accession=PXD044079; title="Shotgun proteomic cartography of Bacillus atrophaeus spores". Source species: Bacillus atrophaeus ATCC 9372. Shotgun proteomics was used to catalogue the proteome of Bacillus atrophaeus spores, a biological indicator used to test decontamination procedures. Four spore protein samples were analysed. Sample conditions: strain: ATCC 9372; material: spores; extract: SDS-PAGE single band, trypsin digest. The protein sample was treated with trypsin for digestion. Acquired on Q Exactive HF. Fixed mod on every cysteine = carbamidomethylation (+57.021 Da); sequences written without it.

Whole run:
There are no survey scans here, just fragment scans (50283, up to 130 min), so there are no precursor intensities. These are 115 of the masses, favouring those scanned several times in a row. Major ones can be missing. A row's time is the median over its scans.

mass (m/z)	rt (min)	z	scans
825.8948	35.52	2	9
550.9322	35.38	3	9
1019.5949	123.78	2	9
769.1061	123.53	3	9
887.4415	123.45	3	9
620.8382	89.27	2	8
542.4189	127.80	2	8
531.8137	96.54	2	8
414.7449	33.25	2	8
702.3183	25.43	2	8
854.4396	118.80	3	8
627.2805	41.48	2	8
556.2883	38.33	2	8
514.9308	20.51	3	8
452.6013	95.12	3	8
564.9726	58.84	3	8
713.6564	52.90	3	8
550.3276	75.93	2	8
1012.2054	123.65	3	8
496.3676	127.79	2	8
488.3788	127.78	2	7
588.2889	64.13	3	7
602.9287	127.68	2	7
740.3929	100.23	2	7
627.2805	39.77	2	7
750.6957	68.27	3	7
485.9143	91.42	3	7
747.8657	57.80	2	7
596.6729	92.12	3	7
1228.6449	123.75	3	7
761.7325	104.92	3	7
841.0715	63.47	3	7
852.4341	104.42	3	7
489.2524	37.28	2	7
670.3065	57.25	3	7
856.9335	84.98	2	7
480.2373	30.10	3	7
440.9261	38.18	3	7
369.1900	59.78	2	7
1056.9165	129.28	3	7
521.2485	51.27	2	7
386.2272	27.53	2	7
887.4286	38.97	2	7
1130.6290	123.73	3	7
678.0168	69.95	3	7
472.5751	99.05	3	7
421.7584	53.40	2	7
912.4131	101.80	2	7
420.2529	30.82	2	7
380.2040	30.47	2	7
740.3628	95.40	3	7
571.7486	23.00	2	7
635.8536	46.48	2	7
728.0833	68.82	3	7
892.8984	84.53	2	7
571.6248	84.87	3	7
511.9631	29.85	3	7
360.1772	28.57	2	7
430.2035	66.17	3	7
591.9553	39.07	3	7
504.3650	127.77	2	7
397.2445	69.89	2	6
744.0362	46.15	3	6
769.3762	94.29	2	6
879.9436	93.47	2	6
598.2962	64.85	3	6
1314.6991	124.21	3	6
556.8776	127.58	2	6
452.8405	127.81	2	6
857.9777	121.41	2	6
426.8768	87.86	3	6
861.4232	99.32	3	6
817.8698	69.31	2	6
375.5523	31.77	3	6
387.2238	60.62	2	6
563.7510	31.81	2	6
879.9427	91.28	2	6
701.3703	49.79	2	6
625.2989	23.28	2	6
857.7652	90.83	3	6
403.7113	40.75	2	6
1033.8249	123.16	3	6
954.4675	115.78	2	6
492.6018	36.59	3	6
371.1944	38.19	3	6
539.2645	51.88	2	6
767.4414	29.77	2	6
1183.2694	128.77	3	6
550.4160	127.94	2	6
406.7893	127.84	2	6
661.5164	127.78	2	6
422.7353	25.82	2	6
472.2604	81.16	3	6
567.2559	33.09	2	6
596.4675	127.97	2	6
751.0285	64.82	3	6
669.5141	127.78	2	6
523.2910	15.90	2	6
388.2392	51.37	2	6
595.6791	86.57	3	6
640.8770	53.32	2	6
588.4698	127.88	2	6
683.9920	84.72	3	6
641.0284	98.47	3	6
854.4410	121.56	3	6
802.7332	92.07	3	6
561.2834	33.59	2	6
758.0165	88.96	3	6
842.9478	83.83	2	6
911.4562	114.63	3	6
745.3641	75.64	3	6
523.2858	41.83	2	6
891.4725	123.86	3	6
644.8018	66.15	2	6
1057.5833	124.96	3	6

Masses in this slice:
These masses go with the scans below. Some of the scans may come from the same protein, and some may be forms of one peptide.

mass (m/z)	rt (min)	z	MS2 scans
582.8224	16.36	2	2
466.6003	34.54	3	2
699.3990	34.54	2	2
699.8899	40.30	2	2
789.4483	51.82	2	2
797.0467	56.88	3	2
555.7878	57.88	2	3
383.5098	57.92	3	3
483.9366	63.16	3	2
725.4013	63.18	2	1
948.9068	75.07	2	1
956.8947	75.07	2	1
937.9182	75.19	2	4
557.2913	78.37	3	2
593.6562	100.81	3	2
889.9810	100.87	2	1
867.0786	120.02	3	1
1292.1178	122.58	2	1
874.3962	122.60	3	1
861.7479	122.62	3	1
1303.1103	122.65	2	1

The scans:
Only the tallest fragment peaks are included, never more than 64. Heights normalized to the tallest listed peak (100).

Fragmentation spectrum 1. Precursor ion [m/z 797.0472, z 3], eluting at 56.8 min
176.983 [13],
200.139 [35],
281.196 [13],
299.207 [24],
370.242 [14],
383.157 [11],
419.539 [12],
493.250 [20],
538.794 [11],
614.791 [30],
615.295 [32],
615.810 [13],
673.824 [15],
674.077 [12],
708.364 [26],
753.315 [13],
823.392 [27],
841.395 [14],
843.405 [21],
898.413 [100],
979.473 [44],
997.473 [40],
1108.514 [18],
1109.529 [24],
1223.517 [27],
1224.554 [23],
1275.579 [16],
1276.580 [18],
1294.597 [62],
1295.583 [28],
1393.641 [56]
Interpretation: GEKAKEAEAAGADYVGDSDYITK with an M+1 precursor (90%)
From: Large ribosomal subunit protein uL1 (rplA, A0ABM5M3P5)
Fragment assignments: 898.413 = y_8, 979.473 = y_9-H2O, 997.473 = y_9, 200.139 = internal KA, 615.295 = b_13(2+) M+1, 614.791 = b_13(2+), 823.392 = y_7-H2O, 708.364 = y_6-H2O, 843.405 = b_8, 493.250 = b_10(2+), 1276.580 = y_11 M+1, 1275.579 = y_11, 841.395 = y_7

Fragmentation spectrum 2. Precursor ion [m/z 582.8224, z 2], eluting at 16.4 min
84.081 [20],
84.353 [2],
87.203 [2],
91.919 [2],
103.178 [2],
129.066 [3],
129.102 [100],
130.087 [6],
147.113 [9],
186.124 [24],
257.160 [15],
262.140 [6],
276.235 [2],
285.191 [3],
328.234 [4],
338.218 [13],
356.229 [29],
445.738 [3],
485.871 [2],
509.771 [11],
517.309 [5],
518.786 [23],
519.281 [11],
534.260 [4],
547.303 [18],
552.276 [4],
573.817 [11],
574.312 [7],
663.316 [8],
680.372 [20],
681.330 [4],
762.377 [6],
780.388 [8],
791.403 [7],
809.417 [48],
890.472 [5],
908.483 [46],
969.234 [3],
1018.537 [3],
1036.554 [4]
Interpretation: AGKVEYRVDK (99%)
From: Large ribosomal subunit protein uL1 (rplA, A0ABM5M3P5)
Fragment assignments: 129.102 = y_1-H2O, 809.417 = y_6, 908.483 = y_7, 356.229 = b_4, 186.124 = internal GK, 680.372 = y_5, 84.081 = imm(K-NH3), 547.303 = y_9(2+), 257.160 = b_3, 338.218 = b_4-H2O, 509.771 = b_9(2+), 573.817 = parent-H2O(2+), 147.113 = y_1, 791.403 = y_6-H2O, 574.312 = parent-NH3(2+), 262.140 = y_2, 130.087 = y_1-NH3, 517.309 = y_4, 890.472 = y_7-H2O, 328.234 = a_4, 129.066 = b_2, 1018.537 = b_9, 445.738 = y_7-H2O(2+), 285.191 = internal GKV

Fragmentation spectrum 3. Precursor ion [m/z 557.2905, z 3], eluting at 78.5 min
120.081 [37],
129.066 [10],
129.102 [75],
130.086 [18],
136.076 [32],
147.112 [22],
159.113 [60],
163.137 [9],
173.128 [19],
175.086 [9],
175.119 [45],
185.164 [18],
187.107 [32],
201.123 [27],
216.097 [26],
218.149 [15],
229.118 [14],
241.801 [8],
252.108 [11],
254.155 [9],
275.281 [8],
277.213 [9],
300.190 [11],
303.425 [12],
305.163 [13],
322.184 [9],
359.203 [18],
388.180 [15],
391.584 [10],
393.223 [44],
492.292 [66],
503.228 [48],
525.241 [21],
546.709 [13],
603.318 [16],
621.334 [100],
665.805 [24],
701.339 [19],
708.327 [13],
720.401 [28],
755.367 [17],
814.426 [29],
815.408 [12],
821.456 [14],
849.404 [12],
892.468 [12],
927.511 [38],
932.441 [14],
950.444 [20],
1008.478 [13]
Interpretation: TNTAKFDATVEVAFR (99%)
From: Large ribosomal subunit protein uL1 (rplA, A0ABM5M3P5)
Fragment assignments: 621.334 = y_5, 492.292 = y_4, 175.119 = y_1, 393.223 = y_3, 120.081 = imm(F), 720.401 = y_6, 216.097 = b_2, 950.444 = b_9, 603.318 = y_5-H2O, 388.180 = b_4, 821.456 = y_7, 932.441 = b_9-H2O, 305.163 = y_2-NH3, 849.404 = b_8, 322.184 = y_2

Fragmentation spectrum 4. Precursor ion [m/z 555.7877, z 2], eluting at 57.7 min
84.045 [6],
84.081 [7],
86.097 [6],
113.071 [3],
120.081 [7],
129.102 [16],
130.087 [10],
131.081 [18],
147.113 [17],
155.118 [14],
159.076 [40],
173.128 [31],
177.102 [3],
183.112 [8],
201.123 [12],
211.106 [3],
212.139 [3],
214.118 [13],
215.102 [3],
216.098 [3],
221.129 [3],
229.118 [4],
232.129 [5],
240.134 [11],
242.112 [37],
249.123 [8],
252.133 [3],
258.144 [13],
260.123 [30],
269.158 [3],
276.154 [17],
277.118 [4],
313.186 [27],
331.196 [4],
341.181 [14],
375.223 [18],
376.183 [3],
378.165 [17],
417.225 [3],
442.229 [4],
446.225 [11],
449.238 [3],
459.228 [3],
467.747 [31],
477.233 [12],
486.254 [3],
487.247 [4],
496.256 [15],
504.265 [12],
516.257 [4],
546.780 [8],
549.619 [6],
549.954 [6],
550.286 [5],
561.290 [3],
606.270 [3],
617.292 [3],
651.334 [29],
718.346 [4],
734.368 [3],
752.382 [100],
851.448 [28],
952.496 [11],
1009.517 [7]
Interpretation: TGTVTFEVEK (99%)
From: Large ribosomal subunit protein uL1 (rplA, A0ABM5M3P5)
Fragment assignments: 752.382 = y_6, 159.076 = b_2, 242.112 = b_3-H2O, 173.128 = internal TV-CO, 467.747 = y_8-H2O(2+), 260.123 = b_3, 651.334 = y_5, 851.448 = y_7, 375.223 = y_3, 131.081 = a_2, 147.113 = y_1, 276.154 = y_2, 378.165 = internal TFE, 129.102 = y_1-H2O, 496.256 = y_9-H2O(2+), 341.181 = b_4-H2O, 258.144 = y_2-H2O, 477.233 = internal VTFE, 504.265 = y_4, 201.123 = internal TV, 952.496 = y_8, 130.087 = y_1-NH3, 183.112 = internal TV-H2O, 249.123 = internal TF, 546.780 = parent-H2O(2+), 84.081 = imm(K-NH3), 1009.517 = y_9, 120.081 = imm(F), 84.045 = imm(E-H2O), 232.129 = a_3, 277.118 = internal FE, 718.346 = b_7-H2O, 442.229 = b_5-H2O, 229.118 = internal EV, 221.129 = internal TF-CO, 734.368 = y_6-H2O, 486.254 = y_4-H2O, 376.183 = internal FEV, 449.238 = internal TVTF, 417.225 = y_7-H2O(2+), 211.106 = internal EV-H2O

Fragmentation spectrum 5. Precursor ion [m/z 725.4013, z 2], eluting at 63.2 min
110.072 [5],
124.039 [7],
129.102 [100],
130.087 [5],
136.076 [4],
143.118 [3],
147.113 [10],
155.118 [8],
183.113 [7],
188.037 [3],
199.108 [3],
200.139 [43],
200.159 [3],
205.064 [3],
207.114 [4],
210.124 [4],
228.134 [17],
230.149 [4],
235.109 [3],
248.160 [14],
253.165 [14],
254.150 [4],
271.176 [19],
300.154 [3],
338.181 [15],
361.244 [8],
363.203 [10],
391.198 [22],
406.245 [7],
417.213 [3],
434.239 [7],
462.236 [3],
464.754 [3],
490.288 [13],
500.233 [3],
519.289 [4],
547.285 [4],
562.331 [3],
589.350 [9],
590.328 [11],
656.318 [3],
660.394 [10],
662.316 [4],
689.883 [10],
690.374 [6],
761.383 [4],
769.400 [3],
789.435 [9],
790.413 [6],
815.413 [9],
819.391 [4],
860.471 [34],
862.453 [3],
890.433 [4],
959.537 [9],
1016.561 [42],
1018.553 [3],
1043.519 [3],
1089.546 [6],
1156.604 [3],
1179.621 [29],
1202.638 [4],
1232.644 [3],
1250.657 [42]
Interpretation: AKAYGVAEAVELTK (99%)
From: Large ribosomal subunit protein uL1 (rplA, A0ABM5M3P5)
Fragment assignments: 129.102 = y_1-H2O, 200.139 = b_2, 1250.657 = y_12, 1016.561 = y_10, 860.471 = y_8, 1179.621 = y_11, 391.198 = internal AYGV, 271.176 = b_3, 228.134 = internal GVA, 248.160 = y_2, 253.165 = b_3-H2O, 490.288 = y_4, 590.328 = b_6, 689.883 = y_13(2+), 147.113 = y_1, 660.394 = y_6, 363.203 = internal KAY, 789.435 = y_7, 959.537 = y_9, 589.350 = y_5, 361.244 = y_3, 406.245 = a_4, 183.113 = b_2-NH3, 434.239 = b_4, 1089.546 = b_11, 790.413 = b_8, 130.087 = y_1-NH3, 254.150 = b_3-NH3, 136.076 = imm(Y), 230.149 = y_2-H2O, 207.114 = internal AY-CO, 1202.638 = b_12, 562.331 = a_6, 300.154 = internal VAE, 235.109 = internal AY, 417.213 = b_4-NH3, 1232.644 = y_12-H2O

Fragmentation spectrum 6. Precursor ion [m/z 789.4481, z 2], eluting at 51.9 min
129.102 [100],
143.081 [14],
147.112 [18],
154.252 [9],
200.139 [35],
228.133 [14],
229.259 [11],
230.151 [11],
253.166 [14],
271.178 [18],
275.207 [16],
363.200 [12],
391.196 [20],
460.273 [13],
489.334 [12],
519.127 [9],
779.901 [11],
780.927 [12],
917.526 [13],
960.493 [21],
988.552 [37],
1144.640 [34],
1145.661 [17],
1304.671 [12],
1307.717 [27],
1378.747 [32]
Relative to scan 5, the neutral mass is about 128.09 Da heavier. Recurring here: scan 5's b_2, b_3 and y_1. Moved by the same mass: that scan's y_3 to 489.334 (y_4 here), y_7 to 917.526 (y_8 here), y_8 to 988.552 (y_9 here), y_10 to 1144.640 (y_11 here), y_11 to 1307.717 (y_12 here).
Interpretation: AKAYGVAEAVELTKK (99%)
From: Large ribosomal subunit protein uL1 (rplA, A0ABM5M3P5)
Fragment assignments: 129.102 = y_1-H2O, 988.552 = y_9, 200.139 = b_2, 1144.640 = y_11, 1378.747 = y_13, 1307.717 = y_12, 391.196 = internal AYGV, 271.178 = b_3, 147.112 = y_1, 275.207 = y_2, 228.133 = internal GVA, 253.166 = b_3-H2O, 917.526 = y_8, 780.927 = parent-NH3(2+), 489.334 = y_4, 363.200 = internal KAY, 230.151 = internal TK

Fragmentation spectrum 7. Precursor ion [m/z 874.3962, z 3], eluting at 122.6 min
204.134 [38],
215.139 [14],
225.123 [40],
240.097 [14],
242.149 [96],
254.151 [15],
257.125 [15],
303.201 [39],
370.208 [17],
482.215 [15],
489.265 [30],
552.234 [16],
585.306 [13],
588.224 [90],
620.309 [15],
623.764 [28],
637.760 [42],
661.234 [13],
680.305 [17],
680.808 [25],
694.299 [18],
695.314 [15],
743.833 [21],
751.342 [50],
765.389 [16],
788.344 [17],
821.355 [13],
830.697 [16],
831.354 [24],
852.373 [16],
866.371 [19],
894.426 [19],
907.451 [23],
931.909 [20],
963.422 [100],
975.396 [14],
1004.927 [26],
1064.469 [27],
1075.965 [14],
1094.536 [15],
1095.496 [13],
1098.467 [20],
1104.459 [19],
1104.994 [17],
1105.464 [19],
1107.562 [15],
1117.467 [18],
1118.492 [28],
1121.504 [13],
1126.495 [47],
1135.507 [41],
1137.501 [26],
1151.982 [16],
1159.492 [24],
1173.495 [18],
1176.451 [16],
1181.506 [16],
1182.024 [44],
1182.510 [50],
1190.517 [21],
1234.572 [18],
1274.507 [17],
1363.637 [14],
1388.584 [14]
Interpretation: IQQGWFDFDVIVATPDMMGEVGK with a calcium ion in place of two protons (+37.947 Da); the site is not settled (90%)
From: Large ribosomal subunit protein uL1 (rplA, A0ABM5M3P5)
Fragment assignments: 963.422 = y_9, 242.149 = b_2, 751.342 = y_7, 1126.495 = y_20(2+), 1135.507 = y_11, 225.123 = b_2-NH3, 303.201 = y_3, 204.134 = y_2, 489.265 = y_5, 1118.492 = y_11-NH3, 1064.469 = y_10, 1004.927 = y_18(2+), 1190.517 = y_21(2+), 866.371 = y_8, 1234.572 = y_12, 1117.467 = y_20-H2O(2+), 1274.507 = b_10, 370.208 = b_3, 1181.506 = y_21-H2O(2+), 482.215 = y_9(2+), 257.125 = internal QQ, 620.309 = y_6

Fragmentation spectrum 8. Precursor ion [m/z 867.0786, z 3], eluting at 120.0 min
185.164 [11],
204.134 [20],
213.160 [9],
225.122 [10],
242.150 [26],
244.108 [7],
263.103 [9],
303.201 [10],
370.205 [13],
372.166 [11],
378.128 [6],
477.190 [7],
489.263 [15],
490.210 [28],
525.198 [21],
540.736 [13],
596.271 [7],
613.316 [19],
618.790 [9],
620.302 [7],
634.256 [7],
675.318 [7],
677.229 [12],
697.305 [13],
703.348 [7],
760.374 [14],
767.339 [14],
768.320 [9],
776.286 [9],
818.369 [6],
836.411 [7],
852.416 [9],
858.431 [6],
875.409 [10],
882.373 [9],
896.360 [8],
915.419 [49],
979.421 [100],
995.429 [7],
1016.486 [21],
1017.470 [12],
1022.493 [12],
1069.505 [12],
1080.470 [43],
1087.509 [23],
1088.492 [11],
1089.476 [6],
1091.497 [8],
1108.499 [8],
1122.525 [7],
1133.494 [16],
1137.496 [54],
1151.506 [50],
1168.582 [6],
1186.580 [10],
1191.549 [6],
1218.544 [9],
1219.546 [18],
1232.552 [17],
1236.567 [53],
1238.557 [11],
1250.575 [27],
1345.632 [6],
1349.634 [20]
Against scan 7, the neutral mass is about 21.95 Da lighter. Recurring here: that scan's b_2, b_3, y_2, y_3, y_5 and y_6.
Interpretation: IQQGWFDFDVIVATPDM[+15.9949]MGEVGK (85%) or IQQGWFDFDVIVATPDMM[+15.9949]GEVGK (10%)
From: Large ribosomal subunit protein uL1 (rplA, A0ABM5M3P5)
Fragment assignments under the best match: 979.421 = y_9, 1137.496 = b_9, 1236.567 = b_10, 1151.506 = y_11, 915.419 = y_9-CH4SO, 1080.470 = y_10, 490.210 = y_9(2+), 1250.575 = y_12, 242.150 = b_2, 1087.509 = y_11-CH4SO, 525.198 = internal FDFD, 204.134 = y_2, 1349.634 = b_11, 613.316 = b_5, 1219.546 = b_10-NH3, 1232.552 = y_12-H2O, 1133.494 = y_11-H2O, 489.263 = y_5, 767.339 = y_7, 760.374 = b_6, 370.205 = b_3, 540.736 = y_10(2+), 677.229 = internal PDM[+15.9949]MGE, 372.166 = internal QGW, 185.164 = internal VI-CO, 875.409 = b_7, 1186.580 = y_12-CH4SO, 303.201 = y_3, 225.122 = b_2-NH3, 263.103 = internal FD, 882.373 = y_8, 1218.544 = b_10-H2O, 213.160 = internal VI, 703.348 = y_7-CH4SO, 596.271 = b_5-NH3, 620.302 = y_6, 244.108 = internal GW, 818.369 = y_8-CH4SO, 378.128 = internal DFD, 1345.632 = y_13-H2O

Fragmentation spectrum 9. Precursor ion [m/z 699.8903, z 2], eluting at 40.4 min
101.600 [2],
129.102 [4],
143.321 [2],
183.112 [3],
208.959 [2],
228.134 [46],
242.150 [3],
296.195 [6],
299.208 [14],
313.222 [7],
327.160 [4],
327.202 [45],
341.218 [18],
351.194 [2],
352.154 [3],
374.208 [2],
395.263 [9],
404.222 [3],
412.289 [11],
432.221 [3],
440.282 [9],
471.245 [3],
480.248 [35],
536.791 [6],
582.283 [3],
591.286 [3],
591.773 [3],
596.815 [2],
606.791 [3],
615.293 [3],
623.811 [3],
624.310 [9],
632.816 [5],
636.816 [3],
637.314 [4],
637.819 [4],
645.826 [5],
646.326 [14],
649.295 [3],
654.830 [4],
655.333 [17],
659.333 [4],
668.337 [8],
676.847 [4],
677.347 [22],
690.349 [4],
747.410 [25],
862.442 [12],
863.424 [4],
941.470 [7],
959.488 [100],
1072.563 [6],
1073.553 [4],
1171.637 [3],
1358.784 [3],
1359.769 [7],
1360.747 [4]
Interpretation: GAVVLPN[+0.9840]GTGKTQR (90%)
From: Large ribosomal subunit protein uL1 (rplA, A0ABM5M3P5)
Fragment assignments: 959.488 = y_9, 228.134 = b_3, 327.202 = b_4, 480.248 = y_9(2+), 747.410 = y_7, 299.208 = a_4, 862.442 = y_8, 412.289 = a_5, 440.282 = b_5, 941.470 = y_9-H2O, 1072.563 = y_10, 536.791 = y_10(2+), 404.222 = y_3, 1171.637 = y_11, 471.245 = y_9-H2O(2+), 374.208 = y_7(2+)

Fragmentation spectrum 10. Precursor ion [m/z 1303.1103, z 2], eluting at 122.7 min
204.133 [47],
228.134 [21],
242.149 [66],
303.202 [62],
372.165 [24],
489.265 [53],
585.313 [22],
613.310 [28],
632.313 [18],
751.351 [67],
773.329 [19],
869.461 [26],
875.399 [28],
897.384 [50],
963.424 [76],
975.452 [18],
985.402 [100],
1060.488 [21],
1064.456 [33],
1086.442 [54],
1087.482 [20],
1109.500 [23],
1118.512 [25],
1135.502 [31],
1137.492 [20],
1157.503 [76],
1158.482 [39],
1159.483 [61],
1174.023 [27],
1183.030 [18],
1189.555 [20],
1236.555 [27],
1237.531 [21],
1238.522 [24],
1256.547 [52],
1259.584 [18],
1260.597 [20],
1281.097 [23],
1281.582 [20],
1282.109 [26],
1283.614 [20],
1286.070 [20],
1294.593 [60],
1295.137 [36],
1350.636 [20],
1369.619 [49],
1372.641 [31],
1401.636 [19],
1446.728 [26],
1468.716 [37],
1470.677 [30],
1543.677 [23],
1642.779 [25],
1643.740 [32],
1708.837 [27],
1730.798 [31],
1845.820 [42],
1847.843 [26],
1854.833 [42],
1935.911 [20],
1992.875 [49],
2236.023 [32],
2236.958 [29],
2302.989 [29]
Interpretation: not identified

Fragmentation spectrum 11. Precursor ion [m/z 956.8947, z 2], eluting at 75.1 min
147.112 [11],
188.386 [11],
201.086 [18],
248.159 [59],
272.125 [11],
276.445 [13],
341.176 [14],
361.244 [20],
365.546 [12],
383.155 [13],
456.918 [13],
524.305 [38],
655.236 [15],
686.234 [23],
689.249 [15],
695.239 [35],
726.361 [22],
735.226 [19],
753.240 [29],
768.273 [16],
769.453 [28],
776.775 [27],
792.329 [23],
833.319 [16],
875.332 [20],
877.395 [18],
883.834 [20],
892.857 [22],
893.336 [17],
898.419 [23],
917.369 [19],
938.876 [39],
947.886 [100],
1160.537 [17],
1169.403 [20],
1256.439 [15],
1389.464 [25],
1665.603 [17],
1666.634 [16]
Interpretation: EAEAAGADYVGDSDYITK with a potassium ion in place of a proton (+37.956 Da); the site is not settled (40%)
From: Large ribosomal subunit protein uL1 (rplA, A0ABM5M3P5), if the peptide is right
Fragment assignments: 947.886 = parent-H2O(2+), 248.159 = y_2, 524.305 = y_4, 753.240 = b_8, 1389.464 = b_14, 898.419 = y_8, 726.361 = y_6, 361.244 = y_3, 1169.403 = b_12-H2O, 735.226 = b_8-H2O, 201.086 = b_2, 1665.603 = b_16, 1160.537 = y_10, 1256.439 = b_13-H2O, 147.112 = y_1

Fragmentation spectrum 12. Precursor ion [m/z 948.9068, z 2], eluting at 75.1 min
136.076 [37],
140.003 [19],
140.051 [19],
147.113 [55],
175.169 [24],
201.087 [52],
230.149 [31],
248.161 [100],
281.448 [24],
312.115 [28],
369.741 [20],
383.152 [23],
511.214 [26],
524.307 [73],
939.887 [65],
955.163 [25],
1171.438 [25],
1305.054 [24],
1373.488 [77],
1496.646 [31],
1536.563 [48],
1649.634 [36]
Interpretation: EAEAAGADYVGDSDYITK + a sodium ion in place of a proton (+21.982 Da) (site open) (40%)
From: Large ribosomal subunit protein uL1 (rplA, A0ABM5M3P5), if the peptide is right
Fragment assignments: 248.161 = y_2, 1373.488 = b_14, 524.307 = y_4, 939.887 = parent-H2O(2+), 147.113 = y_1, 201.087 = b_2, 1536.563 = b_15, 136.076 = imm(Y), 1649.634 = b_16, 1496.646 = y_14, 230.149 = y_2-H2O, 312.115 = b_3-H2O, 511.214 = b_6-H2O, 1171.438 = b_12, 383.152 = b_4-H2O

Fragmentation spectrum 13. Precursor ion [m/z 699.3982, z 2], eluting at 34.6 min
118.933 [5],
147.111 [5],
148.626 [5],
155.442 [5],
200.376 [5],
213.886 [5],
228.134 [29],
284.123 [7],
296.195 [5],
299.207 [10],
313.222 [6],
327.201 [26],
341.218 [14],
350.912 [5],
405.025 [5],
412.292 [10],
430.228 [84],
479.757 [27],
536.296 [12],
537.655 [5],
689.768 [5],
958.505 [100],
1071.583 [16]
Against scan 9, the neutral mass is about 0.98 Da lighter. The peaks in common include scan 9's b_3 and b_4. Moved by the same mass, divided by the ion's charge: that scan's y_9 to 958.505, y_9(2+) to 479.757, y_10 to 1071.583, y_10(2+) to 536.296.
Interpretation: GAVVLPNGTGKTQR (60%)
From: Large ribosomal subunit protein uL1 (rplA, A0ABM5M3P5), if the peptide is right
Fragment assignments: 958.505 = y_9, 228.134 = b_3, 479.757 = y_9(2+), 327.201 = b_4, 1071.583 = y_10, 536.296 = y_10(2+), 299.207 = a_4

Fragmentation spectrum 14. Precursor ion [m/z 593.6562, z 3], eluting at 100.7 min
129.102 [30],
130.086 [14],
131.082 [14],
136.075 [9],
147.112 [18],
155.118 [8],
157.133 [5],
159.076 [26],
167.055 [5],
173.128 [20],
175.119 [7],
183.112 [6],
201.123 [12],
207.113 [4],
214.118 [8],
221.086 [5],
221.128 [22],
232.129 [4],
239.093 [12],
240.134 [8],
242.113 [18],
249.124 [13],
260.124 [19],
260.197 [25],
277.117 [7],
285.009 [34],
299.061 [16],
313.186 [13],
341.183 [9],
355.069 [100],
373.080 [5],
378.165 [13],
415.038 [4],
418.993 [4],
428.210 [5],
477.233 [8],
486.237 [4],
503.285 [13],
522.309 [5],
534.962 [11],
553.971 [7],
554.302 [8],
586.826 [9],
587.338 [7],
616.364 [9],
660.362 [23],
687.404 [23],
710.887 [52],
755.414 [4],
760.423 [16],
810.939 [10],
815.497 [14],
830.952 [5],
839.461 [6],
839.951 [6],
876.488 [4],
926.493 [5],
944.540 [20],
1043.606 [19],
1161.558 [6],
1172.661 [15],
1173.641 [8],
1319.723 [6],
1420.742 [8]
Compared with scan 4, the neutral mass is about 668.39 Da heavier. Recurring here: that scan's b_2, b_3 and y_1. Shifted by that mass: scan 4's y_2 to 944.540 (y_8 here), y_3 to 1043.606 (y_9 here), y_4 to 1172.661 (y_10 here), y_5 to 1319.723 (y_11 here).
Interpretation: TGTVTFEVEKAINEIK (99%)
From: Large ribosomal subunit protein uL1 (rplA, A0ABM5M3P5)
Fragment assignments: 710.887 = y_12(2+), 129.102 = y_1-H2O, 159.076 = b_2, 260.197 = y_2, 660.362 = y_11(2+), 687.404 = y_6, 221.128 = internal TF-CO, 944.540 = y_8, 173.128 = internal TV-CO, 260.124 = b_3, 1043.606 = y_9, 147.112 = y_1, 242.113 = b_3-H2O, 760.423 = y_13(2+), 1172.661 = y_10, 131.082 = a_2, 815.497 = y_7, 130.086 = y_1-NH3, 378.165 = internal TFE, 503.285 = y_4, 249.124 = internal TF, 201.123 = internal TV, 810.939 = y_14(2+), 586.826 = y_10(2+), 616.364 = y_5, 341.183 = b_4-H2O, 477.233 = internal VTFE, 277.117 = internal FE, 839.461 = y_15(2+), 1319.723 = y_11, 183.112 = internal TV-H2O, 428.210 = internal AINE, 522.309 = y_9(2+), 830.952 = y_15-NH3(2+), 232.129 = a_3

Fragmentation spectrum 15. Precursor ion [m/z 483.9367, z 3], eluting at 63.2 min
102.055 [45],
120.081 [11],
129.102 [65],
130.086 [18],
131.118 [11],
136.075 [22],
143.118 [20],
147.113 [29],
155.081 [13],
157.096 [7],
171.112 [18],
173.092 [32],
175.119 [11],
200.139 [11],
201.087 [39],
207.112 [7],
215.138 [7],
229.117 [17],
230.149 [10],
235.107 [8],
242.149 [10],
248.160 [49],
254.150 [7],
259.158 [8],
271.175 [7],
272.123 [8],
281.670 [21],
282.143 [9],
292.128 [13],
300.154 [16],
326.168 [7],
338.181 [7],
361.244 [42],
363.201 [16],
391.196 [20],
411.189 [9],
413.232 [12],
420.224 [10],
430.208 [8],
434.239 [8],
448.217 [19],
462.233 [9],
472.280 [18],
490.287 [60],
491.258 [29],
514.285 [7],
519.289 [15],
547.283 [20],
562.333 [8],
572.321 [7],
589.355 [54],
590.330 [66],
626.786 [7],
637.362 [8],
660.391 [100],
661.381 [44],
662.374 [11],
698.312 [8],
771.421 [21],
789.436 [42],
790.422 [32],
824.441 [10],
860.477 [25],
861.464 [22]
The same neutral mass as scan 5, in a different charge state and at about the same time. Recurring here: that scan's y_1, y_2, y_3, y_4, y_5, y_6, y_7 and y_8.
Interpretation: AKAYGVAEAVELTK (99%)
From: Large ribosomal subunit protein uL1 (rplA, A0ABM5M3P5)
Fragment assignments: 660.391 = y_6, 590.330 = b_6, 129.102 = y_1-H2O, 490.287 = y_4, 589.355 = y_5, 248.160 = y_2, 102.055 = imm(E), 361.244 = y_3, 789.436 = y_7, 201.087 = internal AE, 173.092 = internal AE-CO, 491.258 = b_5, 147.113 = y_1, 860.477 = y_8, 136.075 = imm(Y), 771.421 = y_7-H2O, 143.118 = internal VA-CO, 391.196 = internal AYGV, 472.280 = y_4-H2O, 171.112 = internal VA, 130.086 = y_1-NH3, 229.117 = internal VE, 363.201 = internal KAY, 300.154 = internal VAE, 292.128 = internal AYG, 200.139 = b_2, 230.149 = y_2-H2O, 420.224 = internal KAYG, 282.143 = internal VAE-H2O, 434.239 = b_4, 272.123 = internal AEA, 562.333 = a_6, 235.107 = internal AY, 254.150 = b_3-NH3, 157.096 = internal GV, 271.175 = b_3, 207.112 = internal AY-CO, 215.138 = internal LT, 572.321 = b_6-H2O

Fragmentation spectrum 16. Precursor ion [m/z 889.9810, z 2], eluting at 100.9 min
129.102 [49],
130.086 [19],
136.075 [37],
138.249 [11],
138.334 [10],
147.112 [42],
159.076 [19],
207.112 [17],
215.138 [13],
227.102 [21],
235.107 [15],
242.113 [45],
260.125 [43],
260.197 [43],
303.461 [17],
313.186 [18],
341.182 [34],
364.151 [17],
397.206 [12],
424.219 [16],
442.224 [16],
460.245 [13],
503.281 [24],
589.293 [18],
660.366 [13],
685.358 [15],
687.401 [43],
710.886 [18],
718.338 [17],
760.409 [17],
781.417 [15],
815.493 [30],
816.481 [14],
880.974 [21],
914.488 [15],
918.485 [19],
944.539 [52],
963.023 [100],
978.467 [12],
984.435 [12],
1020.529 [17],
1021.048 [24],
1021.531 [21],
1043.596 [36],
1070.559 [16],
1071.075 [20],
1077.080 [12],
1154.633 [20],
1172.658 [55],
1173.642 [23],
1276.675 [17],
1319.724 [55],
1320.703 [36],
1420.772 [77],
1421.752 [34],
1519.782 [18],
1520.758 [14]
The same neutral mass as scan 14, at another charge and at about the same time. Shared peaks include scan 14's y_7, y_8, y_9, y_10, y_11, y_11(2+), y_12(2+) and y_13(2+).
Interpretation: TGTVTFEVEKAINEIK (99%)
From: Large ribosomal subunit protein uL1 (rplA, A0ABM5M3P5)
Fragment assignments: 1420.772 = y_12, 1319.724 = y_11, 1172.658 = y_10, 944.539 = y_8, 129.102 = y_1-H2O, 242.113 = b_3-H2O, 687.401 = y_6, 260.125 = b_3, 260.197 = y_2, 147.112 = y_1, 1043.596 = y_9, 341.182 = b_4-H2O, 815.493 = y_7, 503.281 = y_4, 880.974 = parent-H2O(2+), 1154.633 = y_10-H2O, 159.076 = b_2, 130.086 = y_1-NH3, 710.886 = y_12(2+), 589.293 = b_6-H2O, 1519.782 = b_14, 718.338 = b_7-H2O, 1276.675 = b_12, 760.409 = y_13(2+), 442.224 = b_5-H2O, 660.366 = y_11(2+), 460.245 = b_5

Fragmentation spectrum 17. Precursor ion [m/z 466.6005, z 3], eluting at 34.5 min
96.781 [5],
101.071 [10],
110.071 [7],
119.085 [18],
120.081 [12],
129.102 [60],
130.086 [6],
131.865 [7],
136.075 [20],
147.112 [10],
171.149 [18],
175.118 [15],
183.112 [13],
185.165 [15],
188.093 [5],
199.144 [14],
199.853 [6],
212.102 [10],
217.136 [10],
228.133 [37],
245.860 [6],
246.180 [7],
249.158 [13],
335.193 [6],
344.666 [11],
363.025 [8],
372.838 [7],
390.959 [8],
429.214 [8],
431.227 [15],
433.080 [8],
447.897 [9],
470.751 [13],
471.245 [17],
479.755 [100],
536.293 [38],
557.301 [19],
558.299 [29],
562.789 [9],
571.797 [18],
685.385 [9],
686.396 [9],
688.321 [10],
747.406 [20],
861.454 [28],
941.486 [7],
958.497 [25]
Against scan 9, the neutral mass is about 0.99 Da lighter. Shared peaks include scan 9's b_3 and y_7. Shifted by that mass, divided by the ion's charge: that scan's y_8 to 861.454, y_9 to 958.497, y_9(2+) to 479.755, y_10(2+) to 536.293.
Interpretation: GAVVLPNGTGKTQR (90%)
From: Large ribosomal subunit protein uL1 (rplA, A0ABM5M3P5)
Fragment assignments: 479.755 = y_9(2+), 536.293 = y_10(2+), 228.133 = b_3, 861.454 = y_8, 958.497 = y_9, 747.406 = y_7, 171.149 = internal VV-CO, 471.245 = y_9-NH3(2+), 175.118 = y_1, 431.227 = y_8(2+), 199.144 = internal VV, 470.751 = y_9-H2O(2+), 212.102 = internal PN, 101.071 = a_2, 941.486 = y_9-NH3

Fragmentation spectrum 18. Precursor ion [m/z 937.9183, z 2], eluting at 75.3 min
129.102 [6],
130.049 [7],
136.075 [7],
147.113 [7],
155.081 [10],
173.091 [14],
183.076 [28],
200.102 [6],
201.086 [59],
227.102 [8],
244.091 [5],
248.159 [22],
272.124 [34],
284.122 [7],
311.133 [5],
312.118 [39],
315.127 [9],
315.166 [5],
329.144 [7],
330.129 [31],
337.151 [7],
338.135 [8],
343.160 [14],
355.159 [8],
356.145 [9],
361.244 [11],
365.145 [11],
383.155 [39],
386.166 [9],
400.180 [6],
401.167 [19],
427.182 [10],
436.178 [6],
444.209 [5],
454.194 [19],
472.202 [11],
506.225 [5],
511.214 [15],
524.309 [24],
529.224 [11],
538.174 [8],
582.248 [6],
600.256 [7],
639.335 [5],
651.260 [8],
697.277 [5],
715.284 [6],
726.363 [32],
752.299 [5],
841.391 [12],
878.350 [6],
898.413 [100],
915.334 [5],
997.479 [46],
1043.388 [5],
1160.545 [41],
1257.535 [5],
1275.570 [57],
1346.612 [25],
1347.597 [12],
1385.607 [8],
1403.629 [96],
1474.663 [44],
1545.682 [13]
Interpretation: EAEAAGADYVGDSDYITK (99%)
From: Large ribosomal subunit protein uL1 (rplA, A0ABM5M3P5)
Fragment assignments: 898.413 = y_8, 1403.629 = y_13, 201.086 = b_2, 1275.570 = y_11, 997.479 = y_9, 1474.663 = y_14, 1160.545 = y_10, 383.155 = b_4-H2O, 312.118 = b_3-H2O, 272.124 = internal AEA, 726.363 = y_6, 330.129 = b_3, 183.076 = b_2-H2O, 1346.612 = y_12, 524.309 = y_4, 248.159 = y_2, 401.167 = b_4, 454.194 = b_5-H2O, 511.214 = b_6-H2O, 343.160 = internal AEAA, 173.091 = a_2, 841.391 = y_7, 361.244 = y_3, 472.202 = b_5, 529.224 = b_6, 315.127 = internal AGAD, 1385.607 = y_13-H2O, 147.113 = y_1, 600.256 = b_7, 329.144 = internal EAAG, 136.075 = imm(Y), 200.102 = internal AAG, 878.350 = b_9, 582.248 = b_7-H2O, 129.102 = y_1-H2O, 715.284 = b_8, 639.335 = y_5, 697.277 = b_8-H2O, 244.091 = internal GAD, 444.209 = a_5

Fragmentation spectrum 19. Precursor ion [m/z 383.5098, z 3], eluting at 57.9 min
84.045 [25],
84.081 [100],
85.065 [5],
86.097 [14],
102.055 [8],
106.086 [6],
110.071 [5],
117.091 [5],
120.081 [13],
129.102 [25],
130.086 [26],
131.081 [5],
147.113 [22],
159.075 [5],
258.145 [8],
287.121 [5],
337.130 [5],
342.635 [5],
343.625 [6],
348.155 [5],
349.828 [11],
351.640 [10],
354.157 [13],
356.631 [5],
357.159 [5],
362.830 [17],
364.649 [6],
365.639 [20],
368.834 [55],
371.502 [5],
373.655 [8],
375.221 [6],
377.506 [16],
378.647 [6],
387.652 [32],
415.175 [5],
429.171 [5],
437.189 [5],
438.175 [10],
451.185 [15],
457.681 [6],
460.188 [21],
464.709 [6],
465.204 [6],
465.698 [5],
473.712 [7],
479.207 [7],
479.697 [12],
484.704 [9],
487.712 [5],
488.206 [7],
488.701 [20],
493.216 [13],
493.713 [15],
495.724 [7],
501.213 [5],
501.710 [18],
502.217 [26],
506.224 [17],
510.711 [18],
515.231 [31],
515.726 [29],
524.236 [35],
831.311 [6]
Interpretation: TGTVTFEVEK plus a calcium ion in place of two protons (+37.947 Da), site not determined (40%)
From: Large ribosomal subunit protein uL1 (rplA, A0ABM5M3P5), if the peptide is right
Fragment assignments: 84.081 = imm(K-NH3), 524.236 = y_9(2+), 515.231 = y_9-H2O(2+), 515.726 = y_9-NH3(2+), 130.086 = y_1-NH3, 84.045 = imm(E-H2O), 129.102 = y_1-H2O, 147.113 = y_1, 377.506 = parent-H2O(3+), 120.081 = imm(F), 349.828 = y_9(3+), 258.145 = y_2-H2O, 102.055 = imm(E), 495.724 = y_8(2+), 375.221 = y_3, 159.075 = b_2, 131.081 = a_2

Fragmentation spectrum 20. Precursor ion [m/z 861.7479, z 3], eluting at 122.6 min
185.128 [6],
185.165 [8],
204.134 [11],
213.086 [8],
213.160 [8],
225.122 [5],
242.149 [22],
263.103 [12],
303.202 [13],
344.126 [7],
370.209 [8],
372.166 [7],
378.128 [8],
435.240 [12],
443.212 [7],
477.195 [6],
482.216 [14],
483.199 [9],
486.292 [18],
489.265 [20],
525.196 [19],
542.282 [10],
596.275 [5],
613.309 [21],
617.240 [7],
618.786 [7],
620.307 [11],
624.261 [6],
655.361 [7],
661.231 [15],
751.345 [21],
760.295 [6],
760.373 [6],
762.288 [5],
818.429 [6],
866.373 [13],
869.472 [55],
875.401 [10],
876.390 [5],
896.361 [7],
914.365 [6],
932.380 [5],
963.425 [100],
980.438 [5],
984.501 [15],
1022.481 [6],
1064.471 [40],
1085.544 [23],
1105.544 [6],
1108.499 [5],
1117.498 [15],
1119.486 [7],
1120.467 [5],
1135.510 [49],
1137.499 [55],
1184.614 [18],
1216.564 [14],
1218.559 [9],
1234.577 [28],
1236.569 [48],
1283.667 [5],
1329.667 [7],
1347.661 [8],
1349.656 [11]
Relative to scan 8, the neutral mass is about 15.99 Da lighter. Recurring here: scan 8's b_7, b_9, b_10, b_11, y_2, y_3, y_5 and y_6. Shifted by that mass, divided by the ion's charge: scan 8's y_7 to 751.345, y_8 to 866.373, y_9 to 963.425, y_9(2+) to 482.216, y_10 to 1064.471.
Interpretation: IQQGWFDFDVIVATPDMMGEVGK (99%)
From: Large ribosomal subunit protein uL1 (rplA, A0ABM5M3P5)
Fragment assignments: 963.425 = y_9, 1137.499 = b_9, 1135.510 = y_11, 1236.569 = b_10, 1064.471 = y_10, 1234.577 = y_12, 242.149 = b_2, 751.345 = y_7, 613.309 = b_5, 489.265 = y_5, 525.196 = internal FDFD, 1117.498 = y_11-H2O, 661.231 = internal PDMMGE, 1216.564 = y_12-H2O, 482.216 = y_9(2+), 303.202 = y_3, 866.373 = y_8, 263.103 = internal FD, 1349.656 = b_11, 204.134 = y_2, 620.307 = y_6, 875.401 = b_7, 1218.559 = b_10-H2O, 378.128 = internal DFD, 1347.661 = y_13, 213.086 = internal PD, 213.160 = internal VI, 370.209 = b_3, 185.165 = internal VI-CO, 1119.486 = b_9-H2O, 344.126 = internal PDM, 372.166 = internal QGW, 477.195 = internal DFDV, 760.373 = b_6, 225.122 = b_2-NH3, 1120.467 = b_9-NH3, 596.275 = b_5-NH3

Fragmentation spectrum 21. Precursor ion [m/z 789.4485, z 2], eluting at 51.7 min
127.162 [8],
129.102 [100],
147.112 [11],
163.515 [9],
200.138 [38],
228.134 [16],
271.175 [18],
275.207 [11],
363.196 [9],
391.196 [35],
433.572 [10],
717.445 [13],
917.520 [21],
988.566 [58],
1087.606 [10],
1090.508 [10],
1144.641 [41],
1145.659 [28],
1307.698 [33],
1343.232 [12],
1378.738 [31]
Same precursor as scan 6 and at about the same time. Recurring here: that scan's b_3, y_1, y_2, y_8, y_9, y_11, y_12 and y_13.
Interpretation: AKAYGVAEAVELTKK (99%)
From: Large ribosomal subunit protein uL1 (rplA, A0ABM5M3P5)
Fragment assignments: 129.102 = y_1-H2O, 988.566 = y_9, 1144.641 = y_11, 200.138 = b_2, 391.196 = internal AYGV, 1307.698 = y_12, 1378.738 = y_13, 917.520 = y_8, 271.175 = b_3, 228.134 = internal GVA, 717.445 = y_6, 275.207 = y_2, 147.112 = y_1

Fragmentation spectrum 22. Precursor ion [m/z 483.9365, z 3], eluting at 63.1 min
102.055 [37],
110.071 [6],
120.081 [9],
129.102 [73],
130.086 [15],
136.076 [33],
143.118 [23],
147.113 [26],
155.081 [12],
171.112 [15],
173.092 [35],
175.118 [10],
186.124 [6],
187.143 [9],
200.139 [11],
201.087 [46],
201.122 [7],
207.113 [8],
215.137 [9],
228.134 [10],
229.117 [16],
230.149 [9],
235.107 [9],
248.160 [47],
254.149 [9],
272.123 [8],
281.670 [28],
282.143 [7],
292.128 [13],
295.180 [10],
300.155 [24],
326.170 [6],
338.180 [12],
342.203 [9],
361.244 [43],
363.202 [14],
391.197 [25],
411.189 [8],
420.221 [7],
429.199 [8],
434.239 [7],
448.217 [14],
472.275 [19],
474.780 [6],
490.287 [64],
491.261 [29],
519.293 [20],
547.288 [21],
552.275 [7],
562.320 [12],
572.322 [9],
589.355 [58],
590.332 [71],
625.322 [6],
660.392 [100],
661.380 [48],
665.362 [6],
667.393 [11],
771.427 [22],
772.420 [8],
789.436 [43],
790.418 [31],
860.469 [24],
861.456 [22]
The same neutral mass as scan 5, in a different charge state and at about the same time. Shared peaks include that scan's y_1, y_2, y_3, y_4, y_5, y_6, y_7 and y_8.
Interpretation: AKAYGVAEAVELTK (99%)
From: Large ribosomal subunit protein uL1 (rplA, A0ABM5M3P5)
Fragment assignments: 660.392 = y_6, 129.102 = y_1-H2O, 590.332 = b_6, 490.287 = y_4, 589.355 = y_5, 248.160 = y_2, 201.087 = internal AE, 789.436 = y_7, 361.244 = y_3, 102.055 = imm(E), 173.092 = internal AE-CO, 136.076 = imm(Y), 491.261 = b_5, 147.113 = y_1, 391.197 = internal AYGV, 860.469 = y_8, 300.155 = internal VAE, 143.118 = internal VA-CO, 771.427 = y_7-H2O, 472.275 = y_4-H2O, 229.117 = internal VE, 130.086 = y_1-NH3, 171.112 = internal VA, 363.202 = internal KAY, 292.128 = internal AYG, 200.139 = b_2, 295.180 = y_5(2+), 228.134 = internal GVA, 215.137 = internal LT, 342.203 = internal VEL, 187.143 = internal LT-CO, 230.149 = y_2-H2O, 572.322 = b_6-H2O, 254.149 = b_3-NH3, 235.107 = internal AY, 207.113 = internal AY-CO, 272.123 = internal AEA, 429.199 = internal EAVE, 434.239 = b_4, 201.122 = internal VE-CO, 282.143 = internal VAE-H2O, 420.221 = internal KAYG

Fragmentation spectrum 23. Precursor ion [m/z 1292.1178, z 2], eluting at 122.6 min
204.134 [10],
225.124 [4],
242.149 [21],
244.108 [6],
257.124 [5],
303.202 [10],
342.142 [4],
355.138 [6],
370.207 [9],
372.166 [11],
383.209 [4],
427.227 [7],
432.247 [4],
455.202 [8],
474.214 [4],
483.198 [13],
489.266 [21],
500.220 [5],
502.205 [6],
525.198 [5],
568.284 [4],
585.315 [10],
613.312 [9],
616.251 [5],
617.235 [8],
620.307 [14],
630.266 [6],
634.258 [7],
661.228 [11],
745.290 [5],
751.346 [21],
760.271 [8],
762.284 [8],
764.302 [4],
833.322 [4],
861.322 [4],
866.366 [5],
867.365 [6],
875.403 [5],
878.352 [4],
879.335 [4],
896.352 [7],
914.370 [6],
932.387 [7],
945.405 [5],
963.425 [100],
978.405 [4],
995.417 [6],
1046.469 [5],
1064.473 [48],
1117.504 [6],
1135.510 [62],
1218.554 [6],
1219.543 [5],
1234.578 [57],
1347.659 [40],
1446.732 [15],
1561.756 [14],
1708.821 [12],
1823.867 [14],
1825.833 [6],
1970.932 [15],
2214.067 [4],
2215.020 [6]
The same neutral mass as scan 20, in a different charge state and at about the same time. Shared peaks include scan 20's y_6, y_7, y_8, y_9, y_10, y_11, y_12 and y_13.
Interpretation: IQQGWFDFDVIVATPDMMGEVGK (99%)
From: Large ribosomal subunit protein uL1 (rplA, A0ABM5M3P5)
Fragment assignments: 963.425 = y_9, 1135.510 = y_11, 1234.578 = y_12, 1064.473 = y_10, 1347.659 = y_13, 489.266 = y_5, 242.149 = b_2, 751.346 = y_7, 1446.732 = y_14, 1970.932 = y_18, 1561.756 = y_15, 620.307 = y_6, 1823.867 = y_17, 1708.821 = y_16, 661.228 = internal PDMMGE, 372.166 = internal QGW, 204.134 = y_2, 303.202 = y_3, 585.315 = a_5, 370.207 = b_3, 613.312 = b_5, 427.227 = b_4, 244.108 = internal GW, 1117.504 = y_11-H2O, 1218.554 = b_10-H2O, 867.365 = y_8 M+1, 257.124 = internal QQ, 866.366 = y_8, 1219.543 = b_10-NH3, 1046.469 = y_10-H2O, 525.198 = internal FDFD, 875.403 = b_7, 225.124 = b_2-NH3, 432.247 = y_4

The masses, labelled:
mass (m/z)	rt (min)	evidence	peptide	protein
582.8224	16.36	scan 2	AGKVEYRVDK	rplA
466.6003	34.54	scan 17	GAVVLPNGTGKTQR	rplA
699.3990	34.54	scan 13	GAVVLPNGTGKTQR (uncertain)	rplA, if the peptide is right
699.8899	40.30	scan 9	GAVVLPN[+0.9840]GTGKTQR	rplA
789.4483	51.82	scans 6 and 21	AKAYGVAEAVELTKK	rplA
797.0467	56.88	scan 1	GEKAKEAEAAGADYVGDSDYITK with an M+1 precursor	rplA
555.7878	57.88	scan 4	TGTVTFEVEK	rplA
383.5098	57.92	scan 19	TGTVTFEVEK and a calcium ion in place of two protons (+37.947 Da), position not fixed by the fragments (only a guess)	rplA, if the peptide is right
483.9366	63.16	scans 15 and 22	AKAYGVAEAVELTK	rplA
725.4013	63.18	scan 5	AKAYGVAEAVELTK	rplA
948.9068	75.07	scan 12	EAEAAGADYVGDSDYITK with a sodium ion in place of a proton (+21.982 Da); the site is not settled (only a guess)	rplA, if the peptide is right
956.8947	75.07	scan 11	EAEAAGADYVGDSDYITK with a potassium ion in place of a proton (+37.956 Da); the site is not settled (only a guess)	rplA, if the peptide is right
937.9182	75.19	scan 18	EAEAAGADYVGDSDYITK	rplA
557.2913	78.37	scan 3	TNTAKFDATVEVAFR	rplA
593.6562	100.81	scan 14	TGTVTFEVEKAINEIK	rplA
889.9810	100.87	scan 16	TGTVTFEVEKAINEIK	rplA
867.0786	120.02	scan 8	IQQGWFDFDVIVATPDM[+15.9949]MGEVGK (site uncertain)	rplA
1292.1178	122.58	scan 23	IQQGWFDFDVIVATPDMMGEVGK	rplA
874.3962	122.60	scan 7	IQQGWFDFDVIVATPDMMGEVGK plus a calcium ion in place of two protons (+37.947 Da), site not determined	rplA
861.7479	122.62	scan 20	IQQGWFDFDVIVATPDMMGEVGK	rplA
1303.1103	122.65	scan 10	unknown	-

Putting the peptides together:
- Scans 1, 2, 3, 4, 5, 6, 7, 8, 9, 14, 15, 16, 17, 18, 20, 21, 22 and 23: 10 peptides of Large ribosomal subunit protein uL1 (rplA, A0ABM5M3P5). These scans cover residues 18-47, 61-74, 81-126 and 142-167 of its 232 residues. Scans 11, 12, 13 and 19 may belong here too.